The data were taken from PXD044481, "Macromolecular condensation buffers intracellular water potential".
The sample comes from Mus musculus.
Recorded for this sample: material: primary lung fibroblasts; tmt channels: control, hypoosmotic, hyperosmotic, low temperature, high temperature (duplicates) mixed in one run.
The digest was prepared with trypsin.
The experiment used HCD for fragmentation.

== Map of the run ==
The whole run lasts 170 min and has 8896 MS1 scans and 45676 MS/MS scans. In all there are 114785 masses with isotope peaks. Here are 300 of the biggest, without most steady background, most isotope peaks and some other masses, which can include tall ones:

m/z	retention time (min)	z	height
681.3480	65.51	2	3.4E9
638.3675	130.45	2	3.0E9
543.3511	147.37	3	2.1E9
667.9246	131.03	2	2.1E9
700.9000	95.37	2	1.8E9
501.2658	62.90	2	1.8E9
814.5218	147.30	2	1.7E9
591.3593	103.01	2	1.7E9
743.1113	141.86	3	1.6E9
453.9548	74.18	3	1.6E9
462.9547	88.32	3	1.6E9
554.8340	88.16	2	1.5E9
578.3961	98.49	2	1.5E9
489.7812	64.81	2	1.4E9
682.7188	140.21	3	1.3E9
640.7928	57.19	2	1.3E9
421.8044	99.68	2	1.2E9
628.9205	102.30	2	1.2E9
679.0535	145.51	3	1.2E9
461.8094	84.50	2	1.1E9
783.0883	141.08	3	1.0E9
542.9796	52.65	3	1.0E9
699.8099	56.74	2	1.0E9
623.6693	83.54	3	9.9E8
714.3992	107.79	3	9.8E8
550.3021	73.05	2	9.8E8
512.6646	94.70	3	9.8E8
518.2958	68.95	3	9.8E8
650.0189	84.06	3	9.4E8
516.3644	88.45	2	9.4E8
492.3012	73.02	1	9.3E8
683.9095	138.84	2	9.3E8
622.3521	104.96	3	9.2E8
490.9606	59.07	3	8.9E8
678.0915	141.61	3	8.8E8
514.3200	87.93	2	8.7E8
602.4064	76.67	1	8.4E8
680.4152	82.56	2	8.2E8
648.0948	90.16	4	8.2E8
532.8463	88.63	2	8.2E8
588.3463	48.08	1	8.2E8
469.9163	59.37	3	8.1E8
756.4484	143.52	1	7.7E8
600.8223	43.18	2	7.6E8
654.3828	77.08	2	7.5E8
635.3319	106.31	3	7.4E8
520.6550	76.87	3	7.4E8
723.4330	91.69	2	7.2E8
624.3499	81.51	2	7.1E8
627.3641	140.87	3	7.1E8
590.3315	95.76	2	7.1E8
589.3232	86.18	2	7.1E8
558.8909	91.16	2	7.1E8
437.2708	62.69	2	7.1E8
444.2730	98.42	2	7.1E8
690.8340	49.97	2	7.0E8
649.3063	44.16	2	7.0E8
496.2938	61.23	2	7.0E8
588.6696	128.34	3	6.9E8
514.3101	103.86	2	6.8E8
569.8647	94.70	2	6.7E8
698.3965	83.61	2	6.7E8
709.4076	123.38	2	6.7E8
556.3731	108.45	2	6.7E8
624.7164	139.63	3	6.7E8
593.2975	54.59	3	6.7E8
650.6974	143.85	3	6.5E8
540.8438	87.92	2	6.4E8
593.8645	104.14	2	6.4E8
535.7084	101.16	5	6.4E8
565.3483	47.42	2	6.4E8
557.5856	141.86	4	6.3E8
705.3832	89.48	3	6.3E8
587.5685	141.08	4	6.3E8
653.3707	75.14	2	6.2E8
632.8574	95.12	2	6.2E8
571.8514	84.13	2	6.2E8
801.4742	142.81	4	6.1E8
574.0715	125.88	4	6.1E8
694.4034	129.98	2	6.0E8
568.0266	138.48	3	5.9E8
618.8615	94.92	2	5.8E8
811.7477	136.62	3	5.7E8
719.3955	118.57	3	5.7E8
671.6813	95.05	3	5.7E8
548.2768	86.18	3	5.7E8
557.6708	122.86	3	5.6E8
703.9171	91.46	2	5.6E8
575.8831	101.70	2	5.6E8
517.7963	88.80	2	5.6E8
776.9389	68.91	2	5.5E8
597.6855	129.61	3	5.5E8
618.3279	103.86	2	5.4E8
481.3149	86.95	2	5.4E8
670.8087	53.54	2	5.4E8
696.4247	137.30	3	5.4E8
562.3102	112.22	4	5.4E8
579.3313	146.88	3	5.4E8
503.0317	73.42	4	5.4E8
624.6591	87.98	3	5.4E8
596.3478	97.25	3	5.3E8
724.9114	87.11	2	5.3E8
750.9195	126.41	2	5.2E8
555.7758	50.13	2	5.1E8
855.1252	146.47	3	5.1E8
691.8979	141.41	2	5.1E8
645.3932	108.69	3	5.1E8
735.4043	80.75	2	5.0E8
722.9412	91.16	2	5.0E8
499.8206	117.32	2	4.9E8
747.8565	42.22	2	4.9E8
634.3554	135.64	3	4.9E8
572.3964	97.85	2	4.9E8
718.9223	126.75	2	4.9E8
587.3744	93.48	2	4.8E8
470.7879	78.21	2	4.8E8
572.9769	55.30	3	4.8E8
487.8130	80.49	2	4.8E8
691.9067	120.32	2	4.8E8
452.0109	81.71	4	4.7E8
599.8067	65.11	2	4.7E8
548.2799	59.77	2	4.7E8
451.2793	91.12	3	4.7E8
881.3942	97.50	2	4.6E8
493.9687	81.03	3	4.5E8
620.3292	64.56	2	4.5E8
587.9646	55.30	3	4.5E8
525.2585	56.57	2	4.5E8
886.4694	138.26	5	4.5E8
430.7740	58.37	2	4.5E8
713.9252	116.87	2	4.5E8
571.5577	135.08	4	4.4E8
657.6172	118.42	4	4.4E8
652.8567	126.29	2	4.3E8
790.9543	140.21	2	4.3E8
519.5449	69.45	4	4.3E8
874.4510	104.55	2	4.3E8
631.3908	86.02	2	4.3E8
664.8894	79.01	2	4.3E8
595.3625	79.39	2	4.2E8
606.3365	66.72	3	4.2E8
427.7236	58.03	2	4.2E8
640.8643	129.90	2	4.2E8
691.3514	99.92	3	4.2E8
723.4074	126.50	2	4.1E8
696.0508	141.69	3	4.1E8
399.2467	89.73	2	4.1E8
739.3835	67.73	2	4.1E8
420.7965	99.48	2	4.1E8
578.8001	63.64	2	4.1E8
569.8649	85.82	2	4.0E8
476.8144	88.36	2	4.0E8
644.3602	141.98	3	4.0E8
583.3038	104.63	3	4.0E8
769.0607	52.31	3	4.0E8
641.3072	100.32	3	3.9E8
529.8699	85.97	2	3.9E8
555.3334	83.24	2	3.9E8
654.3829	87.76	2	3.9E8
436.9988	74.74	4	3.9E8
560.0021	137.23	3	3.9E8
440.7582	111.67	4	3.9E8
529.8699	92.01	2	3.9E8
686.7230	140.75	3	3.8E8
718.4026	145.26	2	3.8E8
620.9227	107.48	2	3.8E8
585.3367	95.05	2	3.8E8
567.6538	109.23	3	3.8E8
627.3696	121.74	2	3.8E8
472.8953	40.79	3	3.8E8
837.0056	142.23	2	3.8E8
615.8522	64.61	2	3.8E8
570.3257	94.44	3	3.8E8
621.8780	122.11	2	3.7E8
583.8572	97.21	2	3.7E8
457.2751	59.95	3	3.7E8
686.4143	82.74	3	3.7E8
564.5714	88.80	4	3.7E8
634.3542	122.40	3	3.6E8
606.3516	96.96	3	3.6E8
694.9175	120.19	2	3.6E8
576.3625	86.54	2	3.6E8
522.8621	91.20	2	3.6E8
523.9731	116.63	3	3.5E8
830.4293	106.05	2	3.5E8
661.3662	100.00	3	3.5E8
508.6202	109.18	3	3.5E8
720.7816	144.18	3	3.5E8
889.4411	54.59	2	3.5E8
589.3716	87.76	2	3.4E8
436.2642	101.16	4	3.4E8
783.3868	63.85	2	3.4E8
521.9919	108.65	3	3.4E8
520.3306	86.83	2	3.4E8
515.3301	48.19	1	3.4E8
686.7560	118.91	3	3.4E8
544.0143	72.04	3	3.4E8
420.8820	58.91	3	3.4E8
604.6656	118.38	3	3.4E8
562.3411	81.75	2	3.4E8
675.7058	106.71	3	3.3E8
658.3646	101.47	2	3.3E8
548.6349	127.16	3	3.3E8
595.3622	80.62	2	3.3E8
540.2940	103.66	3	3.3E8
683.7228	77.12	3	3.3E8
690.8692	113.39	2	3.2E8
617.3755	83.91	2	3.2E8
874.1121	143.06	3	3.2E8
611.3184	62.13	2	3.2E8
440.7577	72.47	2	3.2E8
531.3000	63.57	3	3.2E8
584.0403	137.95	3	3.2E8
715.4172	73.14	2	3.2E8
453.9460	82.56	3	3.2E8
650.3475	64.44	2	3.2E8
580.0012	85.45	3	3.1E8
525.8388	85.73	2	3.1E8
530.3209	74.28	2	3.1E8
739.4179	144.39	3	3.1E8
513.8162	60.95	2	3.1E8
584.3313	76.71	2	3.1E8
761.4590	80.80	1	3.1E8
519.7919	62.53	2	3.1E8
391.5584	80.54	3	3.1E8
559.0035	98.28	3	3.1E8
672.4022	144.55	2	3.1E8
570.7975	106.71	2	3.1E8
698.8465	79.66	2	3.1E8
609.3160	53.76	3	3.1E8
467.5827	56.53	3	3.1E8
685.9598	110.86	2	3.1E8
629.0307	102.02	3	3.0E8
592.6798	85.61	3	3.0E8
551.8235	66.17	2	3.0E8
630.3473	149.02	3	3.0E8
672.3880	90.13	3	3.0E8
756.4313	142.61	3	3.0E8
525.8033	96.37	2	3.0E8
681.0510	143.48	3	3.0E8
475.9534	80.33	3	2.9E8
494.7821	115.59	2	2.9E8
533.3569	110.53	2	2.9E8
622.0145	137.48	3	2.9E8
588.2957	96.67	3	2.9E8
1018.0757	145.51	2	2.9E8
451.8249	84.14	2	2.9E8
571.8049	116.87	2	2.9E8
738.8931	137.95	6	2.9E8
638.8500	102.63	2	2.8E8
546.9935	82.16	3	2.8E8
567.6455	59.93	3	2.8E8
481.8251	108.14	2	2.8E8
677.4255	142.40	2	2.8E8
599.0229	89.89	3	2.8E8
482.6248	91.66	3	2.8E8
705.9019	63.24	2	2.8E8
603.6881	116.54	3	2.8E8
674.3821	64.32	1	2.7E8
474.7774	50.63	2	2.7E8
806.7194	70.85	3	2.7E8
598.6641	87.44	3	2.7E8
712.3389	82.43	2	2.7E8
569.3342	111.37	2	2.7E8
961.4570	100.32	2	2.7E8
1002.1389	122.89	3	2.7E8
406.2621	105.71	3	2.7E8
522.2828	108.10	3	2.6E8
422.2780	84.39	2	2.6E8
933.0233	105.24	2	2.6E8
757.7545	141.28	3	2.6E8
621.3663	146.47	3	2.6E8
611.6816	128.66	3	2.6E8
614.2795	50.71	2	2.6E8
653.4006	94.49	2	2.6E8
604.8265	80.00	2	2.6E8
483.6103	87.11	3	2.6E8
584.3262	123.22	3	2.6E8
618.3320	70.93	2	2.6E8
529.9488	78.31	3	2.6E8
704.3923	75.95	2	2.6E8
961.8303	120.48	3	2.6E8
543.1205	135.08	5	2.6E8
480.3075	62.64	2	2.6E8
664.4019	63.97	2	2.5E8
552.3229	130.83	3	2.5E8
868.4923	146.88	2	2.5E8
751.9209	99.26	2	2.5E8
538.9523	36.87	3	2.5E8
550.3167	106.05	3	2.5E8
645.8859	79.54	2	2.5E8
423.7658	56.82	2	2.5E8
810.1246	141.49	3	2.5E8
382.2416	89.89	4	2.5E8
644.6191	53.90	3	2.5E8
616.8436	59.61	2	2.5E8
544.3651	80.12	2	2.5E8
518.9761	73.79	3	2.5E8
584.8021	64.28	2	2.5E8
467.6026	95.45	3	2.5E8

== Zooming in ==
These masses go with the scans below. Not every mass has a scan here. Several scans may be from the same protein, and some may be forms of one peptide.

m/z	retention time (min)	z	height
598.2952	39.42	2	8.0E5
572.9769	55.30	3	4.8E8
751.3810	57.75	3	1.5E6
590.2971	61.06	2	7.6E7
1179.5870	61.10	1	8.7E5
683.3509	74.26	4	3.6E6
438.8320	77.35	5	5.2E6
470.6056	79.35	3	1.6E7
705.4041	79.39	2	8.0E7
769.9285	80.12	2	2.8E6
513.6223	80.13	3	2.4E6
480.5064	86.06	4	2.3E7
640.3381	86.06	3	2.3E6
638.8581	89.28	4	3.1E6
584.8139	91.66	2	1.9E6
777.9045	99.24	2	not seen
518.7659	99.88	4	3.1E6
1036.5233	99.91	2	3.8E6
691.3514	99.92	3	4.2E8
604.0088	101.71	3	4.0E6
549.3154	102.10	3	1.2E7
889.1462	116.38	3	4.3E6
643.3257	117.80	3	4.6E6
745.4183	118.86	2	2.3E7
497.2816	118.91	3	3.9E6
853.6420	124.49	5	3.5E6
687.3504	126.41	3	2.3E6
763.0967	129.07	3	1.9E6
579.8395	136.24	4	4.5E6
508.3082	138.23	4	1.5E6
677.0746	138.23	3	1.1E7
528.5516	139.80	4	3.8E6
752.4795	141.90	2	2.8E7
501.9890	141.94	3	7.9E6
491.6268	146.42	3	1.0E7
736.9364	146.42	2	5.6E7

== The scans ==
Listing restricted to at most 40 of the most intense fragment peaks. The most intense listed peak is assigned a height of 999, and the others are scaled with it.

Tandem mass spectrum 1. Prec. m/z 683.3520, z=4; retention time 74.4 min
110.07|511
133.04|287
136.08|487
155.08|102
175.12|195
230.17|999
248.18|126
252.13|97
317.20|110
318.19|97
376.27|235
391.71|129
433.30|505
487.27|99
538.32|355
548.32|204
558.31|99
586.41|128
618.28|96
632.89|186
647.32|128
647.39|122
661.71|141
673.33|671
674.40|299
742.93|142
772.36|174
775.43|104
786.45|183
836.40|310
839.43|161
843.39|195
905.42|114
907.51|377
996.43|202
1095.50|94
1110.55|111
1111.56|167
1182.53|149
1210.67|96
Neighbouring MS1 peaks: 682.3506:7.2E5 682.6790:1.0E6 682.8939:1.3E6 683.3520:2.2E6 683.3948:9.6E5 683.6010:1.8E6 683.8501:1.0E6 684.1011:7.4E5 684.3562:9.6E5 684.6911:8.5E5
What each peak is: 376.27 (y_1); 433.30 (y_2); 548.32 (y_3); 647.39 (y_4); 907.51 (y_6); 632.89 (y_7++); 487.27 (b_2); 558.31 (b_3); 673.33 (b_4); 836.40 (b_5); 996.43 (b_6); 1095.50 (b_7); 1182.53 (b_8); 110.07 (H immonium); 133.04 (C(cam) immonium); 136.08 (Y immonium); 230.17 (tag ion)
Sequences that fit:
- [TMT6plex]-EQADYC[Carbamidomethyl]VSHM[Oxidation]K[TMT6plex]PYVDGK[TMT6plex] 99%

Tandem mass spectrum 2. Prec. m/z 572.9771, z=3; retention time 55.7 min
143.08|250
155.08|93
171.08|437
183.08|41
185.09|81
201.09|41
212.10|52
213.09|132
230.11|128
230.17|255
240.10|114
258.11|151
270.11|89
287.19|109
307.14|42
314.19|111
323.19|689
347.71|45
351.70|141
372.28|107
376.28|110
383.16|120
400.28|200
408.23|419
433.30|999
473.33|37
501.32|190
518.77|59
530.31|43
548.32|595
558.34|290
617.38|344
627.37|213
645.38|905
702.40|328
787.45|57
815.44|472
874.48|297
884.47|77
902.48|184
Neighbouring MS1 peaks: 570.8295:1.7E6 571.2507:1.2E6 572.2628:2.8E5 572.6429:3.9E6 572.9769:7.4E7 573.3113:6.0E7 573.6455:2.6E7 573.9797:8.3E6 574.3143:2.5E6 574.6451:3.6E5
What each peak is: nothing assigned
Sequences that fit: no confident match

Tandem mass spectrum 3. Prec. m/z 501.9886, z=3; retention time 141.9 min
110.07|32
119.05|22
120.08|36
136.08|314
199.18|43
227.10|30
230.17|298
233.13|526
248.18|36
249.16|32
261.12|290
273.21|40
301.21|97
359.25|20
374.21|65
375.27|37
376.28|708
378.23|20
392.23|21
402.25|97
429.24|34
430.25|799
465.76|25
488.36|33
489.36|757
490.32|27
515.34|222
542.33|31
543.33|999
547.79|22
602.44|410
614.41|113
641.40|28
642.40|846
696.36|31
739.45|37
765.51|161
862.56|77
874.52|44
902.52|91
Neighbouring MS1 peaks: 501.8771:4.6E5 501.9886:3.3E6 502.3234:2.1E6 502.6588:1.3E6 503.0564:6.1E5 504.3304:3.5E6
What each peak is: 376.28 (y_1); 489.36 (y_2); 602.44 (y_3); 765.51 (y_4); 862.56 (y_5); 301.21 (b_1); 430.25 (b_2); 543.33 (b_3); 642.40 (b_4); 739.45 (b_5); 902.52 (b_6); 359.25 (y_1-NH3); 273.21 (a_1); 402.25 (a_2); 515.34 (a_3); 614.41 (a_4); 874.52 (a_6); 233.13 (PY-CO internal); 261.12 (PY internal); 374.21 (PYL internal); 136.08 (Y immonium); 230.17 (tag ion)
Sequences that fit:
- [TMT6plex]-AELVPYLLK[TMT6plex] 99%

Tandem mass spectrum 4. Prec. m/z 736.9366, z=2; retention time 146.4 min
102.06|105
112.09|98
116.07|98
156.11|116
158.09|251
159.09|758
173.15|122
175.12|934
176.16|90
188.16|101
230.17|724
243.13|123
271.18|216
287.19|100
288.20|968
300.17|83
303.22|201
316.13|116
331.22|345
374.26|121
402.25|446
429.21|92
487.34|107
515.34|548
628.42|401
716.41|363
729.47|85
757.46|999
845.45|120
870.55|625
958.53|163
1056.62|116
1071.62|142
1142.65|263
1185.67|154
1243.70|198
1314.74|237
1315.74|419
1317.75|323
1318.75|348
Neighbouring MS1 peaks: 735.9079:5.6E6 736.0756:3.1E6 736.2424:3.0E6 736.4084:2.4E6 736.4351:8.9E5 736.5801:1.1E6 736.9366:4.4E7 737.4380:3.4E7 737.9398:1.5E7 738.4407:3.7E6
What each peak is: 175.12 (y_1); 288.20 (y_2); 716.41 (y_5); 845.45 (y_6); 958.53 (y_7); 1071.62 (y_8); 1142.65 (y_9); 331.22 (b_1); 402.25 (b_2); 515.34 (b_3); 628.42 (b_4); 757.46 (b_5); 870.55 (b_6); 1056.62 (b_7); 1185.67 (b_8); 158.09 (y_1-NH3); 271.18 (y_2-NH3); 303.22 (a_1); 374.26 (a_2); 487.34 (a_3); 729.47 (a_5); 243.13 (LE internal); 300.17 (LW internal); 316.13 (WE internal); 429.21 (ELW internal); 102.06 (E immonium); 112.09 (R-NH3 immonium); 159.09 (W immonium); 230.17 (tag ion)
Sequences that fit:
- [TMT6plex]-TALLELWELR 99%

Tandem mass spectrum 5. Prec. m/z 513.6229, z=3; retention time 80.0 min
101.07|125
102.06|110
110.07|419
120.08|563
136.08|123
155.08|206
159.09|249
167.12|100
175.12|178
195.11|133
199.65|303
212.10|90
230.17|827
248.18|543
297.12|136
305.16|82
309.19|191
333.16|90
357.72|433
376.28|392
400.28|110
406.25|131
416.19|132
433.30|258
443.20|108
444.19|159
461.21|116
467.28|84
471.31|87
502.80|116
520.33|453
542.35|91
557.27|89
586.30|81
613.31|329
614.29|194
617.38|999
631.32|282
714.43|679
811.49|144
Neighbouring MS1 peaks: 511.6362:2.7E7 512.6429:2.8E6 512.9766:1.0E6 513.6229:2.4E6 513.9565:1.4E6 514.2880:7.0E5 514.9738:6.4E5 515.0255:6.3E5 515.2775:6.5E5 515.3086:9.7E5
What each peak is: 376.28 (y_1); 433.30 (y_2); 520.33 (y_3); 617.38 (y_4); 309.19 (y_4++); 714.43 (y_5); 357.72 (y_5++); 811.49 (y_6); 406.25 (y_6++); 461.21 (b_5); 631.32 (b_7); 297.12 (b_4-NH3); 443.20 (b_5-H2O); 444.19 (b_5-NH3); 557.27 (b_6-NH3); 613.31 (b_7-H2O); 614.29 (b_7-NH3); 101.07 (a_1); 155.08 (GP internal); 167.12 (PP-CO internal); 195.11 (PP internal); 333.16 (AGGF internal); 120.08 (F immonium); 230.17 (tag ion)
Sequences that fit:
- QAGGFLGPPPPSGK[TMT6plex] 99%

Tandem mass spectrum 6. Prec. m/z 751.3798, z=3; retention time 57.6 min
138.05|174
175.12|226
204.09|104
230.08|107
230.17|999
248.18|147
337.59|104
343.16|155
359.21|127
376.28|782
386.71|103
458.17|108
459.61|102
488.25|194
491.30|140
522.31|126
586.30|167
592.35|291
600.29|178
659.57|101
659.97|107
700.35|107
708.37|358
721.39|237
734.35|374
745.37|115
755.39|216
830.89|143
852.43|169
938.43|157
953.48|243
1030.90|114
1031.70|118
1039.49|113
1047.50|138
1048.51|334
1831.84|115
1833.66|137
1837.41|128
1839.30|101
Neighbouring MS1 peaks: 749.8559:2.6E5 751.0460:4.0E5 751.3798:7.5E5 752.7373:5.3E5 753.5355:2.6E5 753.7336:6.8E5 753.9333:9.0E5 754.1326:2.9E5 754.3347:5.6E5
What each peak is: 376.28 (y_1); 491.30 (y_2); 592.35 (y_3); 721.39 (y_4); 852.43 (y_5); 953.48 (y_6); 359.21 (b_1); 488.25 (b_2); 386.71 (b_4++); 600.29 (b_8++); 700.35 (b_10++); 938.43 (b_14++); 755.39 (b_4-NH3); 745.37 (precursor-NH3+++); 343.16 (NEV internal); 230.17 (tag ion)
Sequences that fit:
- [TMT6plex]-EEQRPSNEVTMETDK[TMT6plex] via the M+1 peak 99%

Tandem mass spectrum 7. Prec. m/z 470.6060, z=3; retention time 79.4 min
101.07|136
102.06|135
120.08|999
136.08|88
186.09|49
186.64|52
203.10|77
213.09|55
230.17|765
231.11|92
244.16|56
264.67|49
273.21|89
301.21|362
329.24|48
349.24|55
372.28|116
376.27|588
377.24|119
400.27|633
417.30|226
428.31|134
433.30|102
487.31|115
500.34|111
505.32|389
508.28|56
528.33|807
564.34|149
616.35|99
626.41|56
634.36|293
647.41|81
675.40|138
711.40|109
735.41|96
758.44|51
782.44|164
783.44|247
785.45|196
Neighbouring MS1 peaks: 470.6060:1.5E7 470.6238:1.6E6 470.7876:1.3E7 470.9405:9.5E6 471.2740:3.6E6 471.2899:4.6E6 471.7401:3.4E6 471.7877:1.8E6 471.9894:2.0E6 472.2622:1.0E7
What each peak is: 376.27 (y_1); 505.32 (y_2); 634.36 (y_3); 735.41 (y_4); 301.21 (b_1); 400.27 (b_2); 528.33 (b_3); 675.40 (b_4); 487.31 (y_2-H2O); 244.16 (y_2-H2O++); 616.35 (y_3-H2O); 758.44 (b_5-H2O); 273.21 (a_1); 372.28 (a_2); 500.34 (a_3); 647.41 (a_4); 101.07 (Q immonium); 102.06 (E immonium); 120.08 (F immonium); 230.17 (tag ion)
Sequences that fit:
- [TMT6plex]-AVQFTEEK[TMT6plex] 99%

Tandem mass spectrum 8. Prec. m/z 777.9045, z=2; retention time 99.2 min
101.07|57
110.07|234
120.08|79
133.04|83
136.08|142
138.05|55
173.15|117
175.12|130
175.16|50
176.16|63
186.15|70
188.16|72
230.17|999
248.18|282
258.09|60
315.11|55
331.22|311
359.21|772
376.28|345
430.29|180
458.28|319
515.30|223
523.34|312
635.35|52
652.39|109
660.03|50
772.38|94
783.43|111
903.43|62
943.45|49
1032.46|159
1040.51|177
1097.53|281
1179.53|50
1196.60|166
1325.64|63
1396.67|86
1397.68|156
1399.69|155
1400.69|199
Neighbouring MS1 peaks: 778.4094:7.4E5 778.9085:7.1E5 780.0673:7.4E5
What each peak is: 376.28 (y_1); 523.34 (y_2); 652.39 (y_3); 783.43 (y_4); 943.45 (y_5); 1040.51 (y_6); 1097.53 (y_7); 1196.60 (y_8); 359.21 (b_1); 458.28 (b_2); 515.30 (b_3); 772.38 (b_5); 903.43 (b_6); 1032.46 (b_7); 1179.53 (b_8); 635.35 (y_3-NH3); 331.22 (a_1); 430.29 (a_2); 258.09 (PC[Carbamidomethyl] internal); 315.11 (GPC[Carbamidomethyl] internal); 120.08 (F immonium); 133.04 (C(cam) immonium); 230.17 (tag ion)
Sequences that fit:
- [TMT6plex]-EVGPC[Carbamidomethyl]MEFK[TMT6plex] 99%

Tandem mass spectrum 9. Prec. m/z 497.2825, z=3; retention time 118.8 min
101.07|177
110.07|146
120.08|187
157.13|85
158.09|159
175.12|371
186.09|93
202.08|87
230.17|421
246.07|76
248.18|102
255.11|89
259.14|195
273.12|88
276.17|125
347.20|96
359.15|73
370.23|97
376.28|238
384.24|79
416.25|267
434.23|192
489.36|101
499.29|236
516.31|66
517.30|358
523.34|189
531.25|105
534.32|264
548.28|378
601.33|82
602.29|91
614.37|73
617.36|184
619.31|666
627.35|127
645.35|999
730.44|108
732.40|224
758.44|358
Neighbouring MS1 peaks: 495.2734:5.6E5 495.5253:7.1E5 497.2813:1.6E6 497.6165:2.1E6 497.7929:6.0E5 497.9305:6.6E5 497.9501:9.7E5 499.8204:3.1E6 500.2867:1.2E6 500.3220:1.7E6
What each peak is: 175.12 (y_1); 276.17 (y_2); 347.20 (y_3); 434.23 (y_4); 548.28 (y_5); 619.31 (y_6); 732.40 (y_7); 416.25 (b_1); 517.30 (b_2); 645.35 (b_3); 758.44 (b_4); 158.09 (y_1-NH3); 259.14 (y_2-NH3); 531.25 (y_5-NH3); 602.29 (y_6-NH3); 499.29 (b_2-H2O); 627.35 (b_3-H2O); 617.36 (a_3); 730.44 (a_4); 186.09 (AN internal); 202.08 (NS internal); 255.11 (ANS-H2O internal); 273.12 (ANS internal); 101.07 (Q immonium); 230.17 (tag ion)
Sequences that fit:
- [TMT6plex]-WTQLLANSATR 99%

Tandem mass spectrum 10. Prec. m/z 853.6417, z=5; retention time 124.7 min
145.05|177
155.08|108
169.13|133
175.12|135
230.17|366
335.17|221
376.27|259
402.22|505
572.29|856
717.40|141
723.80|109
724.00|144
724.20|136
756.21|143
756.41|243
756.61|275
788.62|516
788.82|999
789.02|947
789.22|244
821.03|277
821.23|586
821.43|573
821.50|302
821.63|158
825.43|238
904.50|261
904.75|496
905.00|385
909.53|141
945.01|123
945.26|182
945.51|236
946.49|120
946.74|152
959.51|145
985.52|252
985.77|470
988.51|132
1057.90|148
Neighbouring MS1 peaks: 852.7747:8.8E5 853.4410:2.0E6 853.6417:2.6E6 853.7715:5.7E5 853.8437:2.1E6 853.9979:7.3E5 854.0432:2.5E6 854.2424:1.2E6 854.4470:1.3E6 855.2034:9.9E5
What each peak is: nothing assigned
Sequences that fit: unidentified

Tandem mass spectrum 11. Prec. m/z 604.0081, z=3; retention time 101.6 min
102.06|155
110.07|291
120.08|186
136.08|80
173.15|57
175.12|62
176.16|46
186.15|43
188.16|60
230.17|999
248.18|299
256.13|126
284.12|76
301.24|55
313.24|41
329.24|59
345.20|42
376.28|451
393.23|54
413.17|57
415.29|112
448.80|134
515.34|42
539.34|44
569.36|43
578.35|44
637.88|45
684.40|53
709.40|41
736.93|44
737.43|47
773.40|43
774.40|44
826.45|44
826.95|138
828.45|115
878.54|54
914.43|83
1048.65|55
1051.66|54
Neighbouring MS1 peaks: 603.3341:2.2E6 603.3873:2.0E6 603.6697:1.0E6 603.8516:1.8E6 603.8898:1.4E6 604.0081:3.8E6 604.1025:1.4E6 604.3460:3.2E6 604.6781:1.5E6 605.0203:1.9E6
What each peak is: 376.28 (y_1); 539.34 (y_2); 448.80 (y_3++); 709.40 (y_7++); 393.23 (b_1); 914.43 (b_5); 120.08 (F immonium); 136.08 (Y immonium); 230.17 (tag ion)
Sequences that fit:
- [TMT6plex]-YC[Carbamidomethyl]FVDK[TMT6plex]YK[TMT6plex] 98%

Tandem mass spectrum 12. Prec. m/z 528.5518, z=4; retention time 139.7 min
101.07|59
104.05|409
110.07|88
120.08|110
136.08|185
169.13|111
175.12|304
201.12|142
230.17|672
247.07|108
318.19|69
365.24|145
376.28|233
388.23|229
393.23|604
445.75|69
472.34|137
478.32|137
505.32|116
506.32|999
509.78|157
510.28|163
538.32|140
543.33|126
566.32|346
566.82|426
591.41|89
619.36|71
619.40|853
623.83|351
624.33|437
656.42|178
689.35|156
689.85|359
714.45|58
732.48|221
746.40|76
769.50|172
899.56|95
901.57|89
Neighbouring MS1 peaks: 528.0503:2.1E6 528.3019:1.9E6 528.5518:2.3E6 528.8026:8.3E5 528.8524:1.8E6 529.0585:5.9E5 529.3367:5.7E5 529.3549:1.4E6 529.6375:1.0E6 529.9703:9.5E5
What each peak is: 376.28 (y_1); 505.32 (y_2); 619.36 (y_3); 388.23 (y_4++); 445.75 (y_5++); 509.78 (y_6++); 566.32 (y_7++); 393.23 (b_1); 506.32 (b_2); 619.40 (b_3); 732.48 (b_4); 365.24 (a_1); 478.32 (a_2); 591.41 (a_3); 101.07 (Q immonium); 104.05 (M immonium); 136.08 (Y immonium); 230.17 (tag ion); 510.28 (y_6++ 13C); 566.82 (y_7++ 13C)
Sequences that fit:
- [TMT6plex]-YIILM[Oxidation]TLQDRNEK[TMT6plex] 99%

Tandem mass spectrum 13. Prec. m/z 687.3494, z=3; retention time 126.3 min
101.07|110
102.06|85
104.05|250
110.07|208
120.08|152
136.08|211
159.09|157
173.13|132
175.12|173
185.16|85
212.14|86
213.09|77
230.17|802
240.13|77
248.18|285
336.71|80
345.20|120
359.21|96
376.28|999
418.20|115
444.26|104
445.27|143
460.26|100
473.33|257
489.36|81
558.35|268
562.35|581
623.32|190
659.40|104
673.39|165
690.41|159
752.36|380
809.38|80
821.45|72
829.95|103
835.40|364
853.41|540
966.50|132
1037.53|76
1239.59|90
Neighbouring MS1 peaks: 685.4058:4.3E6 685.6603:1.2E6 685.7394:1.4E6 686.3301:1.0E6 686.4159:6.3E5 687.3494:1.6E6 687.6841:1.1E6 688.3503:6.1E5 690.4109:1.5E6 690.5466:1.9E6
What each peak is: 376.28 (y_1); 562.35 (y_2); 690.41 (y_3); 821.45 (y_4); 359.21 (b_1); 460.26 (b_2); 623.32 (b_3); 752.36 (b_4); 853.41 (b_5); 966.50 (b_6); 1037.53 (b_7); 1239.59 (b_9); 673.39 (y_3-NH3); 835.40 (b_5-H2O); 101.07 (Q immonium); 102.06 (E immonium); 104.05 (M immonium); 136.08 (Y immonium); 159.09 (W immonium); 230.17 (tag ion)
Sequences that fit:
- [TMT6plex]-ETYETLASDMQWK[TMT6plex] 99%

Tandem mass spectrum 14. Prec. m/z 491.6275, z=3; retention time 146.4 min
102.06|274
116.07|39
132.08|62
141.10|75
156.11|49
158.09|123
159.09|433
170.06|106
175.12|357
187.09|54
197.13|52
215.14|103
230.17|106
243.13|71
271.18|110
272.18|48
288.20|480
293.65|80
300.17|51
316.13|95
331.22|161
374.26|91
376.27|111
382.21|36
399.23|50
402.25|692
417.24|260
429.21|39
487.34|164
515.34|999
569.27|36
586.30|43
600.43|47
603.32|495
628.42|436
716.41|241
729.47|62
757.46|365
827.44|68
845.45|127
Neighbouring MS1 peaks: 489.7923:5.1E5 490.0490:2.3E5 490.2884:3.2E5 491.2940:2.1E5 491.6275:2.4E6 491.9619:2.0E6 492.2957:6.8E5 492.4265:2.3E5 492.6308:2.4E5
Same neutral mass as scan 4, at another charge and at about the same time. Shared peaks include scan 4's b_2, b_3, b_4, b_5, y_1, y_2, y_5 and y_6.
What each peak is: 175.12 (y_1); 288.20 (y_2); 417.24 (y_3); 603.32 (y_4); 716.41 (y_5); 845.45 (y_6); 331.22 (b_1); 402.25 (b_2); 515.34 (b_3); 628.42 (b_4); 757.46 (b_5); 158.09 (y_1-NH3); 271.18 (y_2-NH3); 399.23 (y_3-H2O); 586.30 (y_4-NH3); 293.65 (y_4-NH3++); 827.44 (y_6-H2O); 374.26 (a_2); 487.34 (a_3); 600.43 (a_4); 729.47 (a_5); 215.14 (LE-CO internal); 243.13 (LE internal); 272.18 (LW-CO internal); 300.17 (LW internal); 316.13 (WE internal); 429.21 (ELW internal); 102.06 (E immonium); 159.09 (W immonium); 230.17 (tag ion)
Sequences that fit:
- [TMT6plex]-TALLELWELR 99%

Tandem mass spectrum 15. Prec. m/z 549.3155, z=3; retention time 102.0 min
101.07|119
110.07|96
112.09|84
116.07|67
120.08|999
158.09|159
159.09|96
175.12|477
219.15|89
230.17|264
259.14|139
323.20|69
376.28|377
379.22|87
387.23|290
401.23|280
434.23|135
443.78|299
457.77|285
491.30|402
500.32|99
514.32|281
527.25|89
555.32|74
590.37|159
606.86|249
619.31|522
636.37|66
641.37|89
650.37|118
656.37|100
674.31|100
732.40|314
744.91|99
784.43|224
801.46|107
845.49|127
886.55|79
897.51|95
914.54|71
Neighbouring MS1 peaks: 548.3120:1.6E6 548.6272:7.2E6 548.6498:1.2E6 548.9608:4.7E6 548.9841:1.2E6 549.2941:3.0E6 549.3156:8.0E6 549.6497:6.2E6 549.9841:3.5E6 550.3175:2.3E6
Relative to scan 9, this peptide measures about 156.10 Da heavier. Recurring here: scan 9's y_1, y_4, y_6 and y_7. Shifted by that mass: scan 9's b_3 to 801.46 (b_4 here), b_4 to 914.54 (b_5 here).
What each peak is: 175.12 (y_1); 434.23 (y_4); 619.31 (y_6); 732.40 (y_7); 845.49 (y_8); 801.46 (b_4); 401.23 (b_4++); 914.54 (b_5); 457.77 (b_5++); 514.32 (b_6++); 606.86 (b_8++); 650.37 (b_9++); 158.09 (y_1-NH3); 259.14 (y_2-NH3); 555.32 (b_2-NH3); 656.37 (b_3-NH3); 784.43 (b_4-NH3); 897.51 (b_5-NH3); 641.37 (b_9-H2O++); 886.55 (a_5); 101.07 (Q immonium); 112.09 (R-NH3 immonium); 159.09 (W immonium); 230.17 (tag ion)
Sequences that fit:
- [TMT6plex]-RWTQLLANSATR 99%

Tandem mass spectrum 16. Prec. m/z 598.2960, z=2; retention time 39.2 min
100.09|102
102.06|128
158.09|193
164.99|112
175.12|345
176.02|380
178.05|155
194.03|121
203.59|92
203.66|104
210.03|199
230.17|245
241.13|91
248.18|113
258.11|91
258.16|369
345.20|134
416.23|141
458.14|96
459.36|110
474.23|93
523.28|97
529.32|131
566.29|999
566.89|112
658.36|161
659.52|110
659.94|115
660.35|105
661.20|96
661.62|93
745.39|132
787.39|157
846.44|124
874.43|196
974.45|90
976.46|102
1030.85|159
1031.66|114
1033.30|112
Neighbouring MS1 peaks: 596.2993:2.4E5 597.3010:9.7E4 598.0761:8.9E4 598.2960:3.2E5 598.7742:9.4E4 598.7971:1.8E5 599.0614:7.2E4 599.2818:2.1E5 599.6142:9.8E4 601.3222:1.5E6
What each peak is: 175.12 (y_1); 345.20 (b_1); 416.23 (b_2); 529.32 (b_3); 658.36 (b_4); 745.39 (b_5); 874.43 (b_6); 158.09 (y_1-NH3); 258.16 (y_2-CH4SO); 474.23 (y_4-CH4SO); 787.39 (y_7-CH4SO); 846.44 (a_6); 566.29 (precursor-CH4SO++); 102.06 (E immonium); 230.17 (tag ion)
Sequences that fit:
- [TMT6plex]-DALESEM[Oxidation]R 99%

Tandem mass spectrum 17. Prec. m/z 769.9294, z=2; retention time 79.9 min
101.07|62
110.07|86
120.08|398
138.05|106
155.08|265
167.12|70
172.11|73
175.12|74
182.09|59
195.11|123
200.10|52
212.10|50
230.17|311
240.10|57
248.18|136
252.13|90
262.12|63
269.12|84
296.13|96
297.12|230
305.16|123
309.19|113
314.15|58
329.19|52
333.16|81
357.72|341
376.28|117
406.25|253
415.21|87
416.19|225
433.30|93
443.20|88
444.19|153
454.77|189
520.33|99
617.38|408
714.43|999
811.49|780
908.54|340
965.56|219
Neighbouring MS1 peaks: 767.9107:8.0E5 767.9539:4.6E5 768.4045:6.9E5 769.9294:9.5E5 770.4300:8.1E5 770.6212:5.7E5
Same neutral mass as scan 5, in a different charge state and at about the same time. Shared peaks include that scan's y_1, y_2, y_3, y_4, y_5 and y_6.
What each peak is: 376.28 (y_1); 433.30 (y_2); 520.33 (y_3); 617.38 (y_4); 714.43 (y_5); 811.49 (y_6); 908.54 (y_7); 454.77 (y_7++); 965.56 (y_8); 200.10 (b_2); 314.15 (b_4); 182.09 (b_2-H2O); 240.10 (b_3-NH3); 296.13 (b_4-H2O); 297.12 (b_4-NH3); 443.20 (b_5-H2O); 444.19 (b_5-NH3); 101.07 (a_1); 172.11 (a_2); 155.08 (GP internal); 167.12 (PP-CO internal); 195.11 (PP internal); 252.13 (GPP internal); 262.12 (GGF internal); 333.16 (AGGF internal); 120.08 (F immonium); 230.17 (tag ion)
Sequences that fit:
- QAGGFLGPPPPSGK[TMT6plex] 99%

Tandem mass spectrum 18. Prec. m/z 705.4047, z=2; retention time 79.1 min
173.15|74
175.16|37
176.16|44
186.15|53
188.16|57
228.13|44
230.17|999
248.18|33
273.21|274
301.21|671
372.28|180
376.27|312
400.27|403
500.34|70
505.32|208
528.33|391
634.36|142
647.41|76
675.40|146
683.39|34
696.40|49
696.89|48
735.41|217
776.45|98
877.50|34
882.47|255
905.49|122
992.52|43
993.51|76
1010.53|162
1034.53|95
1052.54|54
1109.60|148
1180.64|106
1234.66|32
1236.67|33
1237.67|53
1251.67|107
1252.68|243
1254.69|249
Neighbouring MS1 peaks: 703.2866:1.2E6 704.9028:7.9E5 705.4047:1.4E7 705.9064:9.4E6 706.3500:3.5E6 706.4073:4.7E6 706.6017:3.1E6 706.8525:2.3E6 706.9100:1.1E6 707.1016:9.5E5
Same neutral mass as scan 7, in a different charge state and at about the same time. The peaks in common include scan 7's b_1, b_2, b_3, b_4, y_1, y_2, y_3 and y_4.
What each peak is: 376.27 (y_1); 505.32 (y_2); 634.36 (y_3); 735.41 (y_4); 882.47 (y_5); 1010.53 (y_6); 1109.60 (y_7); 301.21 (b_1); 400.27 (b_2); 528.33 (b_3); 675.40 (b_4); 776.45 (b_5); 905.49 (b_6); 1034.53 (b_7); 992.52 (y_6-H2O); 993.51 (y_6-NH3); 273.21 (a_1); 372.28 (a_2); 500.34 (a_3); 647.41 (a_4); 877.50 (a_6); 696.40 (precursor-H2O++); 696.89 (precursor-NH3++); 228.13 (VQ internal); 230.17 (tag ion)
Sequences that fit:
- [TMT6plex]-AVQFTEEK[TMT6plex] 99%

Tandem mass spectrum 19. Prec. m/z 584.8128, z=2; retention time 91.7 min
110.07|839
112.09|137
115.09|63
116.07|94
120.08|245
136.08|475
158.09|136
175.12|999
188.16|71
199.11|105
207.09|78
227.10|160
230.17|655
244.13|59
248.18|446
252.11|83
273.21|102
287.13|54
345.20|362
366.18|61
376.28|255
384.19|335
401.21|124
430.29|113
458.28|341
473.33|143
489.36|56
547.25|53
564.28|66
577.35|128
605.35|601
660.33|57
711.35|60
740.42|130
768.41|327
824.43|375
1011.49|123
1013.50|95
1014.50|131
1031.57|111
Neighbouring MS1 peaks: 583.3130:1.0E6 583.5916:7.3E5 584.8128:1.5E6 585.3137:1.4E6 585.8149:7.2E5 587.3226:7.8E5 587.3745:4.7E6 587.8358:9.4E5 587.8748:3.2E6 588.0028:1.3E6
What each peak is: 175.12 (y_1); 401.21 (y_3); 564.28 (y_4); 711.35 (y_5); 824.43 (y_6); 345.20 (b_1); 458.28 (b_2); 605.35 (b_3); 768.41 (b_4); 158.09 (y_1-NH3); 287.13 (y_2-NH3); 384.19 (y_3-NH3); 547.25 (y_4-NH3); 430.29 (a_2); 577.35 (a_3); 740.42 (a_4); 199.11 (PE-CO internal); 227.10 (PE internal); 112.09 (R-NH3 immonium); 120.08 (F immonium); 136.08 (Y immonium); 230.17 (tag ion)
Sequences that fit:
- [TMT6plex]-DLFYPER 99%

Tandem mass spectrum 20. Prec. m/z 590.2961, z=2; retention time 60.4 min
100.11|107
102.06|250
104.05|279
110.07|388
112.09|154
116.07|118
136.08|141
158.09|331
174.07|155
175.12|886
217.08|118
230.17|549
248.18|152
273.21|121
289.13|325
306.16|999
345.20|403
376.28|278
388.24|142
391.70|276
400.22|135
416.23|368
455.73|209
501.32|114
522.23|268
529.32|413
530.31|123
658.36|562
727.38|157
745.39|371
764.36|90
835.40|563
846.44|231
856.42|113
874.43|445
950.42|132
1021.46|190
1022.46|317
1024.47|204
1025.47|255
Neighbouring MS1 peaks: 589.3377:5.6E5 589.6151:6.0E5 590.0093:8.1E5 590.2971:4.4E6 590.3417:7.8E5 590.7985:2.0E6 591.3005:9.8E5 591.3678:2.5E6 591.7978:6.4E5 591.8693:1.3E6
Compared with scan 16, this peptide measures about 16.00 Da lighter. Shared peaks include scan 16's b_1, b_2, b_3, b_4, b_5, b_6 and y_1.
What each peak is: 175.12 (y_1); 306.16 (y_2); 522.23 (y_4); 764.36 (y_6); 835.40 (y_7); 345.20 (b_1); 416.23 (b_2); 529.32 (b_3); 658.36 (b_4); 745.39 (b_5); 874.43 (b_6); 158.09 (y_1-NH3); 289.13 (y_2-NH3); 727.38 (b_5-H2O); 856.42 (b_6-H2O); 388.24 (a_2); 501.32 (a_3); 846.44 (a_6); 217.08 (ES internal); 102.06 (E immonium); 104.05 (M immonium); 112.09 (R-NH3 immonium); 230.17 (tag ion)
Sequences that fit:
- [TMT6plex]-DALESEMR 99%

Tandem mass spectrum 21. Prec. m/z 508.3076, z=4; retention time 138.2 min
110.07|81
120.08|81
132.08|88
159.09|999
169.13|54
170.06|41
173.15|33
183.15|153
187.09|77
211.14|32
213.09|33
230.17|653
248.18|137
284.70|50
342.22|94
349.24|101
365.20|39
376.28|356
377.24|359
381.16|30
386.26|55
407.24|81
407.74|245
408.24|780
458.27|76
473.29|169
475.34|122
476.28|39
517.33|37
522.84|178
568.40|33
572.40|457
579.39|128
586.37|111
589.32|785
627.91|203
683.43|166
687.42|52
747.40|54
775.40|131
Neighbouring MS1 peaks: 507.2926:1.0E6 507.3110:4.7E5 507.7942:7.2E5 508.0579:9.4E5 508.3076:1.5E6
What each peak is: 376.28 (y_1); 475.34 (y_2); 572.40 (y_3); 687.42 (y_4); 522.84 (y_5++); 579.39 (y_6++); 627.91 (y_7++); 377.24 (b_1); 589.32 (b_3); 775.40 (b_4); 349.24 (a_1); 747.40 (a_4); 183.15 (PI-CO internal); 211.14 (PI internal); 213.09 (PD internal); 473.29 (K[TMT6plex]D internal); 568.40 (PIK[TMT6plex] internal); 586.37 (IK[TMT6plex]D internal); 683.43 (PIK[TMT6plex]D internal); 120.08 (F immonium); 159.09 (W immonium); 230.17 (tag ion)
Sequences that fit:
- [TMT6plex]-FPDWPIK[TMT6plex]DPVK[TMT6plex] via the M+1 peak 99%

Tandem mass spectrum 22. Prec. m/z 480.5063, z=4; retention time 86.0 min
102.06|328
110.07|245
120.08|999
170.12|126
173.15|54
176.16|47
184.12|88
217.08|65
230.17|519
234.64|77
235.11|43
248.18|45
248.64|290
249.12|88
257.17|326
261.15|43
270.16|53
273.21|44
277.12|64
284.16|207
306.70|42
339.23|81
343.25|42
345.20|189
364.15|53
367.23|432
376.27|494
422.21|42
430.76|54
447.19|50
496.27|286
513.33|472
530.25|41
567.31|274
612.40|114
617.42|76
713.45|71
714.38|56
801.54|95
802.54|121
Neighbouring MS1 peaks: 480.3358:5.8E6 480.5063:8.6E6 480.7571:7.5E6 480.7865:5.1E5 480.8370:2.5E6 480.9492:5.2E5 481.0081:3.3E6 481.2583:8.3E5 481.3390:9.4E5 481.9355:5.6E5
What each peak is: 376.27 (y_1); 513.33 (y_2); 257.17 (y_2++); 612.40 (y_3); 306.70 (y_3++); 713.45 (y_4); 430.76 (y_5++); 367.23 (b_1); 184.12 (b_1++); 496.27 (b_2); 248.64 (b_2++); 567.31 (b_3); 284.16 (b_3++); 714.38 (b_4); 422.21 (b_5++); 530.25 (b_7++); 339.23 (a_1); 217.08 (TD internal); 249.12 (FT internal); 277.12 (FE internal); 364.15 (TDF internal); 102.06 (E immonium); 110.07 (H immonium); 120.08 (F immonium); 230.17 (tag ion)
Sequences that fit:
- [TMT6plex]-HEAFETDFTVHK[TMT6plex] 99%

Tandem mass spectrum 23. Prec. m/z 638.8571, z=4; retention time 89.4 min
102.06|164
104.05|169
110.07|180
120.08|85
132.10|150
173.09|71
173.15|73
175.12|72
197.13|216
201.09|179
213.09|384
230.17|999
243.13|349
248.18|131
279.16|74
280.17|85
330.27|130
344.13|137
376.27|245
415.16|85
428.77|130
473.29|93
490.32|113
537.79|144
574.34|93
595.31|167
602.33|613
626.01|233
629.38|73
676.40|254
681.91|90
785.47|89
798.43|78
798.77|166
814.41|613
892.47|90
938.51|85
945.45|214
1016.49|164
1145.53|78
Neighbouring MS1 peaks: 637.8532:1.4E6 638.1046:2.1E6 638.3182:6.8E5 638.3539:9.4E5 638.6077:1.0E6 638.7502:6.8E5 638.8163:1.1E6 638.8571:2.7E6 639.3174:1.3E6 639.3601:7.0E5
What each peak is: 376.27 (y_1); 490.32 (y_2); 676.40 (y_3); 892.47 (y_5); 681.91 (y_7++); 537.79 (b_5++); 595.31 (b_6++); 938.51 (b_10++); 626.01 (b_10+++); 473.29 (y_2-NH3); 102.06 (E immonium); 230.17 (tag ion)
Sequences that fit:
- [TMT6plex]-K[TMT6plex]ENEDDK[TMT6plex]LTDWNK[TMT6plex] via the M+1 peak 99%

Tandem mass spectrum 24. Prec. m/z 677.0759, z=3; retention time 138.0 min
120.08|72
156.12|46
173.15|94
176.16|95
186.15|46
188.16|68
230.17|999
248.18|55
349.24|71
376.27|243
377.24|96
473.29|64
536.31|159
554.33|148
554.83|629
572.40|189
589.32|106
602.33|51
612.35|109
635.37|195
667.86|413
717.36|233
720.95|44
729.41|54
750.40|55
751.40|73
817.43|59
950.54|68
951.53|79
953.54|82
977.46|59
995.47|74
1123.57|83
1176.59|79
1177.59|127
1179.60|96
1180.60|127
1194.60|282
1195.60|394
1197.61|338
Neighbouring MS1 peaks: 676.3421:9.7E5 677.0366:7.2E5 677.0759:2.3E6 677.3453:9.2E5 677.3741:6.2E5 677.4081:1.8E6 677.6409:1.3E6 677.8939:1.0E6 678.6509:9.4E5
What each peak is: 376.27 (y_1); 572.40 (y_3); 720.95 (y_8++); 377.24 (b_1); 589.32 (b_3); 729.41 (b_8++); 349.24 (a_1); 120.08 (F immonium); 230.17 (tag ion)
Sequences that fit:
- [TMT6plex]-FPDWPIK[TMT6plex]DPVK[TMT6plex] 90%

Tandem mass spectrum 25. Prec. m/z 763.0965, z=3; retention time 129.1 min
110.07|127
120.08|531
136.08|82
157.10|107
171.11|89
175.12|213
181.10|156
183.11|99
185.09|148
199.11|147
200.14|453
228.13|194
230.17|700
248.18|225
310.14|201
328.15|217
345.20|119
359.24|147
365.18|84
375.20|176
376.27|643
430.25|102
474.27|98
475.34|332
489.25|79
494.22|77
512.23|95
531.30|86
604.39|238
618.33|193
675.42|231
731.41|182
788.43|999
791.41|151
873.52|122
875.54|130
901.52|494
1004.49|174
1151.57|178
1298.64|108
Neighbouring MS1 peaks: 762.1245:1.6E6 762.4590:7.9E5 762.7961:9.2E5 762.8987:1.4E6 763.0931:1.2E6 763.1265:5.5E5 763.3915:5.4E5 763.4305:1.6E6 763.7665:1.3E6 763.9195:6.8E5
What each peak is: 376.27 (y_1); 475.34 (y_2); 604.39 (y_3); 675.42 (y_4); 875.54 (y_6); 430.25 (b_2); 531.30 (b_3); 618.33 (b_4); 731.41 (b_5); 788.43 (b_6); 901.52 (b_7); 873.52 (a_7); 157.10 (PS-CO internal); 171.11 (LG internal); 181.10 (PT-H2O internal); 185.09 (PS internal); 199.11 (PT internal); 310.14 (PTE-H2O internal); 328.15 (PTE internal); 512.23 (PSPTE internal); 230.17 (tag ion)
Sequences that fit:
- [TMT6plex]-AETSLGIPSPTEISAEVK[TMT6plex] 99%

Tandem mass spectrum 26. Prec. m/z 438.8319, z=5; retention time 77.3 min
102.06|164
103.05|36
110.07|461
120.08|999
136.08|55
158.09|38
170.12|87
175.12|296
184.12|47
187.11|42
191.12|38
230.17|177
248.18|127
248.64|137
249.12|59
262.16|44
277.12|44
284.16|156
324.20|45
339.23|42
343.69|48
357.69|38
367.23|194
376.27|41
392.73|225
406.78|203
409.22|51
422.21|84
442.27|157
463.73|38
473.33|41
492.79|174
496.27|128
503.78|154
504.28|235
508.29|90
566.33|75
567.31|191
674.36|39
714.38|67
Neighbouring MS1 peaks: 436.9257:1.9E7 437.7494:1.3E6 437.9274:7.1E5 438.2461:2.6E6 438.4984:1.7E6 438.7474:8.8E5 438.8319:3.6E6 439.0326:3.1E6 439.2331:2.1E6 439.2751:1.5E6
Compared with scan 22, the neutral mass is about 271.13 Da heavier. Recurring here: that scan's b_1, b_1++, b_2, b_2++, b_3, b_3++, b_4 and b_5++. Moved by the same mass, divided by the ion's charge: that scan's y_2++ to 392.73 (y_4++ here), y_3++ to 442.27 (y_5++ here), y_5++ to 566.33 (y_7++ here).
What each peak is: 175.12 (y_1); 324.20 (y_3++); 392.73 (y_4++); 262.16 (y_4+++); 442.27 (y_5++); 492.79 (y_6++); 566.33 (y_7++); 674.36 (y_9++); 367.23 (b_1); 184.12 (b_1++); 496.27 (b_2); 248.64 (b_2++); 567.31 (b_3); 284.16 (b_3++); 714.38 (b_4); 357.69 (b_4++); 422.21 (b_5++); 158.09 (y_1-NH3); 463.73 (b_6-H2O++); 339.23 (a_1); 249.12 (FT internal); 277.12 (FE internal); 102.06 (E immonium); 110.07 (H immonium); 120.08 (F immonium); 230.17 (tag ion)
Sequences that fit:
- [TMT6plex]-HEAFETDFTVHK[TMT6plex]DR 99%

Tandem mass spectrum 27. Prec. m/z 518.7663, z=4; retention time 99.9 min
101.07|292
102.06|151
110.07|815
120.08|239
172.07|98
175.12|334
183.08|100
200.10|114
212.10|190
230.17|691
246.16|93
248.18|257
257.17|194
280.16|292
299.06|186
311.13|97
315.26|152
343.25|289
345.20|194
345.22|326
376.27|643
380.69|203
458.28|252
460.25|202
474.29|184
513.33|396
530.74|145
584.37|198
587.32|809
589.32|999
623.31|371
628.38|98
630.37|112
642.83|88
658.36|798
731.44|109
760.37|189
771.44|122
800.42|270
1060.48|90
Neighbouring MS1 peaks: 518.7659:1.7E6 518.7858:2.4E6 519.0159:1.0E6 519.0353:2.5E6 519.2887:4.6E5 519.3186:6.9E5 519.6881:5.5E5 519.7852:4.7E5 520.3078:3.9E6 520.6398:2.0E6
What each peak is: 175.12 (y_1); 246.16 (y_2); 345.22 (y_3); 460.25 (y_4); 623.31 (y_5); 760.37 (y_6); 380.69 (y_6++); 1060.48 (y_9); 530.74 (y_9++); 343.25 (b_1); 474.29 (b_2); 589.32 (b_3); 800.42 (b_5); 315.26 (a_1); 172.07 (GN internal); 212.10 (PN internal); 102.06 (E immonium); 110.07 (H immonium); 230.17 (tag ion)
Sequences that fit:
- [TMT6plex]-IMDPNIVGNEHYDVAR 99%
Likely also present: [TMT6plex]-DLEALQAQQDFAHK[TMT6plex], charge 4, m/z 518.78; its peaks: 376.27 (y_1); 458.28 (b_2); 513.33 (y_2); 584.37 (y_3); 587.32 (b_3); 658.36 (b_4); 731.44 (y_4); 771.44 (b_5)

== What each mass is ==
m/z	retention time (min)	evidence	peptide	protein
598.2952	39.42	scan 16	[TMT6plex]-DALESEM[Oxidation]R	Dnajc13
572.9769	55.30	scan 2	no label	-
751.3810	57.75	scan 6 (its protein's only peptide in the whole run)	[TMT6plex]-EEQRPSNEVTMETDK[TMT6plex] via the M+1 peak	Fam114a2 (rests on one peptide)
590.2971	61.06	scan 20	[TMT6plex]-DALESEMR	Dnajc13
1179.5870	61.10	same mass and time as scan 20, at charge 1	[TMT6plex]-DALESEMR	Dnajc13
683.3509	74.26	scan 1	[TMT6plex]-EQADYC[Carbamidomethyl]VSHM[Oxidation]K[TMT6plex]PYVDGK[TMT6plex]	Sptan1
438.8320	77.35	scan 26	[TMT6plex]-HEAFETDFTVHK[TMT6plex]DR	Sptan1
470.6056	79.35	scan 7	[TMT6plex]-AVQFTEEK[TMT6plex]	Sh3glb1 (or a close relative)
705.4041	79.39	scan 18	[TMT6plex]-AVQFTEEK[TMT6plex]	Sh3glb1 (or a close relative)
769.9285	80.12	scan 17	QAGGFLGPPPPSGK[TMT6plex]	Tmco1
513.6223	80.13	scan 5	QAGGFLGPPPPSGK[TMT6plex]	Tmco1
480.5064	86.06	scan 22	[TMT6plex]-HEAFETDFTVHK[TMT6plex]	Sptan1
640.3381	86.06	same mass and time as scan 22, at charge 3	[TMT6plex]-HEAFETDFTVHK[TMT6plex]	Sptan1
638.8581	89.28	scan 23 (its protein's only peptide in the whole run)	[TMT6plex]-K[TMT6plex]ENEDDK[TMT6plex]LTDWNK[TMT6plex] via the M+1 peak	Rbm6 (rests on one peptide)
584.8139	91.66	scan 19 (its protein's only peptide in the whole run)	[TMT6plex]-DLFYPER	Utp25 (rests on one peptide)
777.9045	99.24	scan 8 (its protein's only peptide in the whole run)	[TMT6plex]-EVGPC[Carbamidomethyl]MEFK[TMT6plex]	Rbm6 (rests on one peptide)
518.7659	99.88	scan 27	[TMT6plex]-IMDPNIVGNEHYDVAR	Atp5f1b
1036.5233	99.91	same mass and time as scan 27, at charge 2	[TMT6plex]-IMDPNIVGNEHYDVAR	Atp5f1b
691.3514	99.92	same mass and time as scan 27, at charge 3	[TMT6plex]-IMDPNIVGNEHYDVAR	Atp5f1b
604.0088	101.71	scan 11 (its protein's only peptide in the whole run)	[TMT6plex]-YC[Carbamidomethyl]FVDK[TMT6plex]YK[TMT6plex]	Raver1 (rests on one peptide)
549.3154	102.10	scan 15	[TMT6plex]-RWTQLLANSATR	Sptan1
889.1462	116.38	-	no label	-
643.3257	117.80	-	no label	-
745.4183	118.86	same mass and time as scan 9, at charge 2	[TMT6plex]-WTQLLANSATR	Sptan1
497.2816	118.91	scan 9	[TMT6plex]-WTQLLANSATR	Sptan1
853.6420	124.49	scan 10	no label	-
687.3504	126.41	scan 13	[TMT6plex]-ETYETLASDMQWK[TMT6plex]	Ppp4r1
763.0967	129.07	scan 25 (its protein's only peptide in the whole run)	[TMT6plex]-AETSLGIPSPTEISAEVK[TMT6plex]	Fam114a2 (rests on one peptide)
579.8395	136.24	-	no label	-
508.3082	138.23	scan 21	[TMT6plex]-FPDWPIK[TMT6plex]DPVK[TMT6plex] via the M+1 peak	Dnajc13
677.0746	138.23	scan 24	[TMT6plex]-FPDWPIK[TMT6plex]DPVK[TMT6plex]	Dnajc13
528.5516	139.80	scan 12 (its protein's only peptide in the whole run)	[TMT6plex]-YIILM[Oxidation]TLQDRNEK[TMT6plex]	Me3 (rests on one peptide)
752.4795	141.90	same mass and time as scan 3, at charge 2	[TMT6plex]-AELVPYLLK[TMT6plex]	Dnajc13
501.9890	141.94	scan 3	[TMT6plex]-AELVPYLLK[TMT6plex]	Dnajc13
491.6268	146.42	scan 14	[TMT6plex]-TALLELWELR	Sptan1
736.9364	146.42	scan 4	[TMT6plex]-TALLELWELR	Sptan1

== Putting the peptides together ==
- Scans 1, 4, 9, 14, 15, 22 and 26: 6 peptides of Spectrin alpha chain, non-erythrocytic 1 (Sptan1, P16546). These scans cover residues 450-459, 1912-1925, 2064-2075 and 2436-2452 of its 2472 residues.
- Scans 3, 16, 20, 21 and 24: 3 peptides of DnaJ heat shock protein family (Hsp40) member C13 (Dnajc13, D4AFX7). These scans cover residues 791-798, 1272-1282 and 2136-2144 of its 2248 residues.
- Scans 6 and 25: 2 peptides of Protein FAM114A2 (Fam114a2, Q8VE88). These scans cover residues 111-128 and 215-229 of its 497 residues.
- Scans 8 and 23: 2 peptides of RNA binding motif protein 6 (Rbm6, S4R1W5). These scans cover residues 273-281 and 937-949 of its 1118 residues.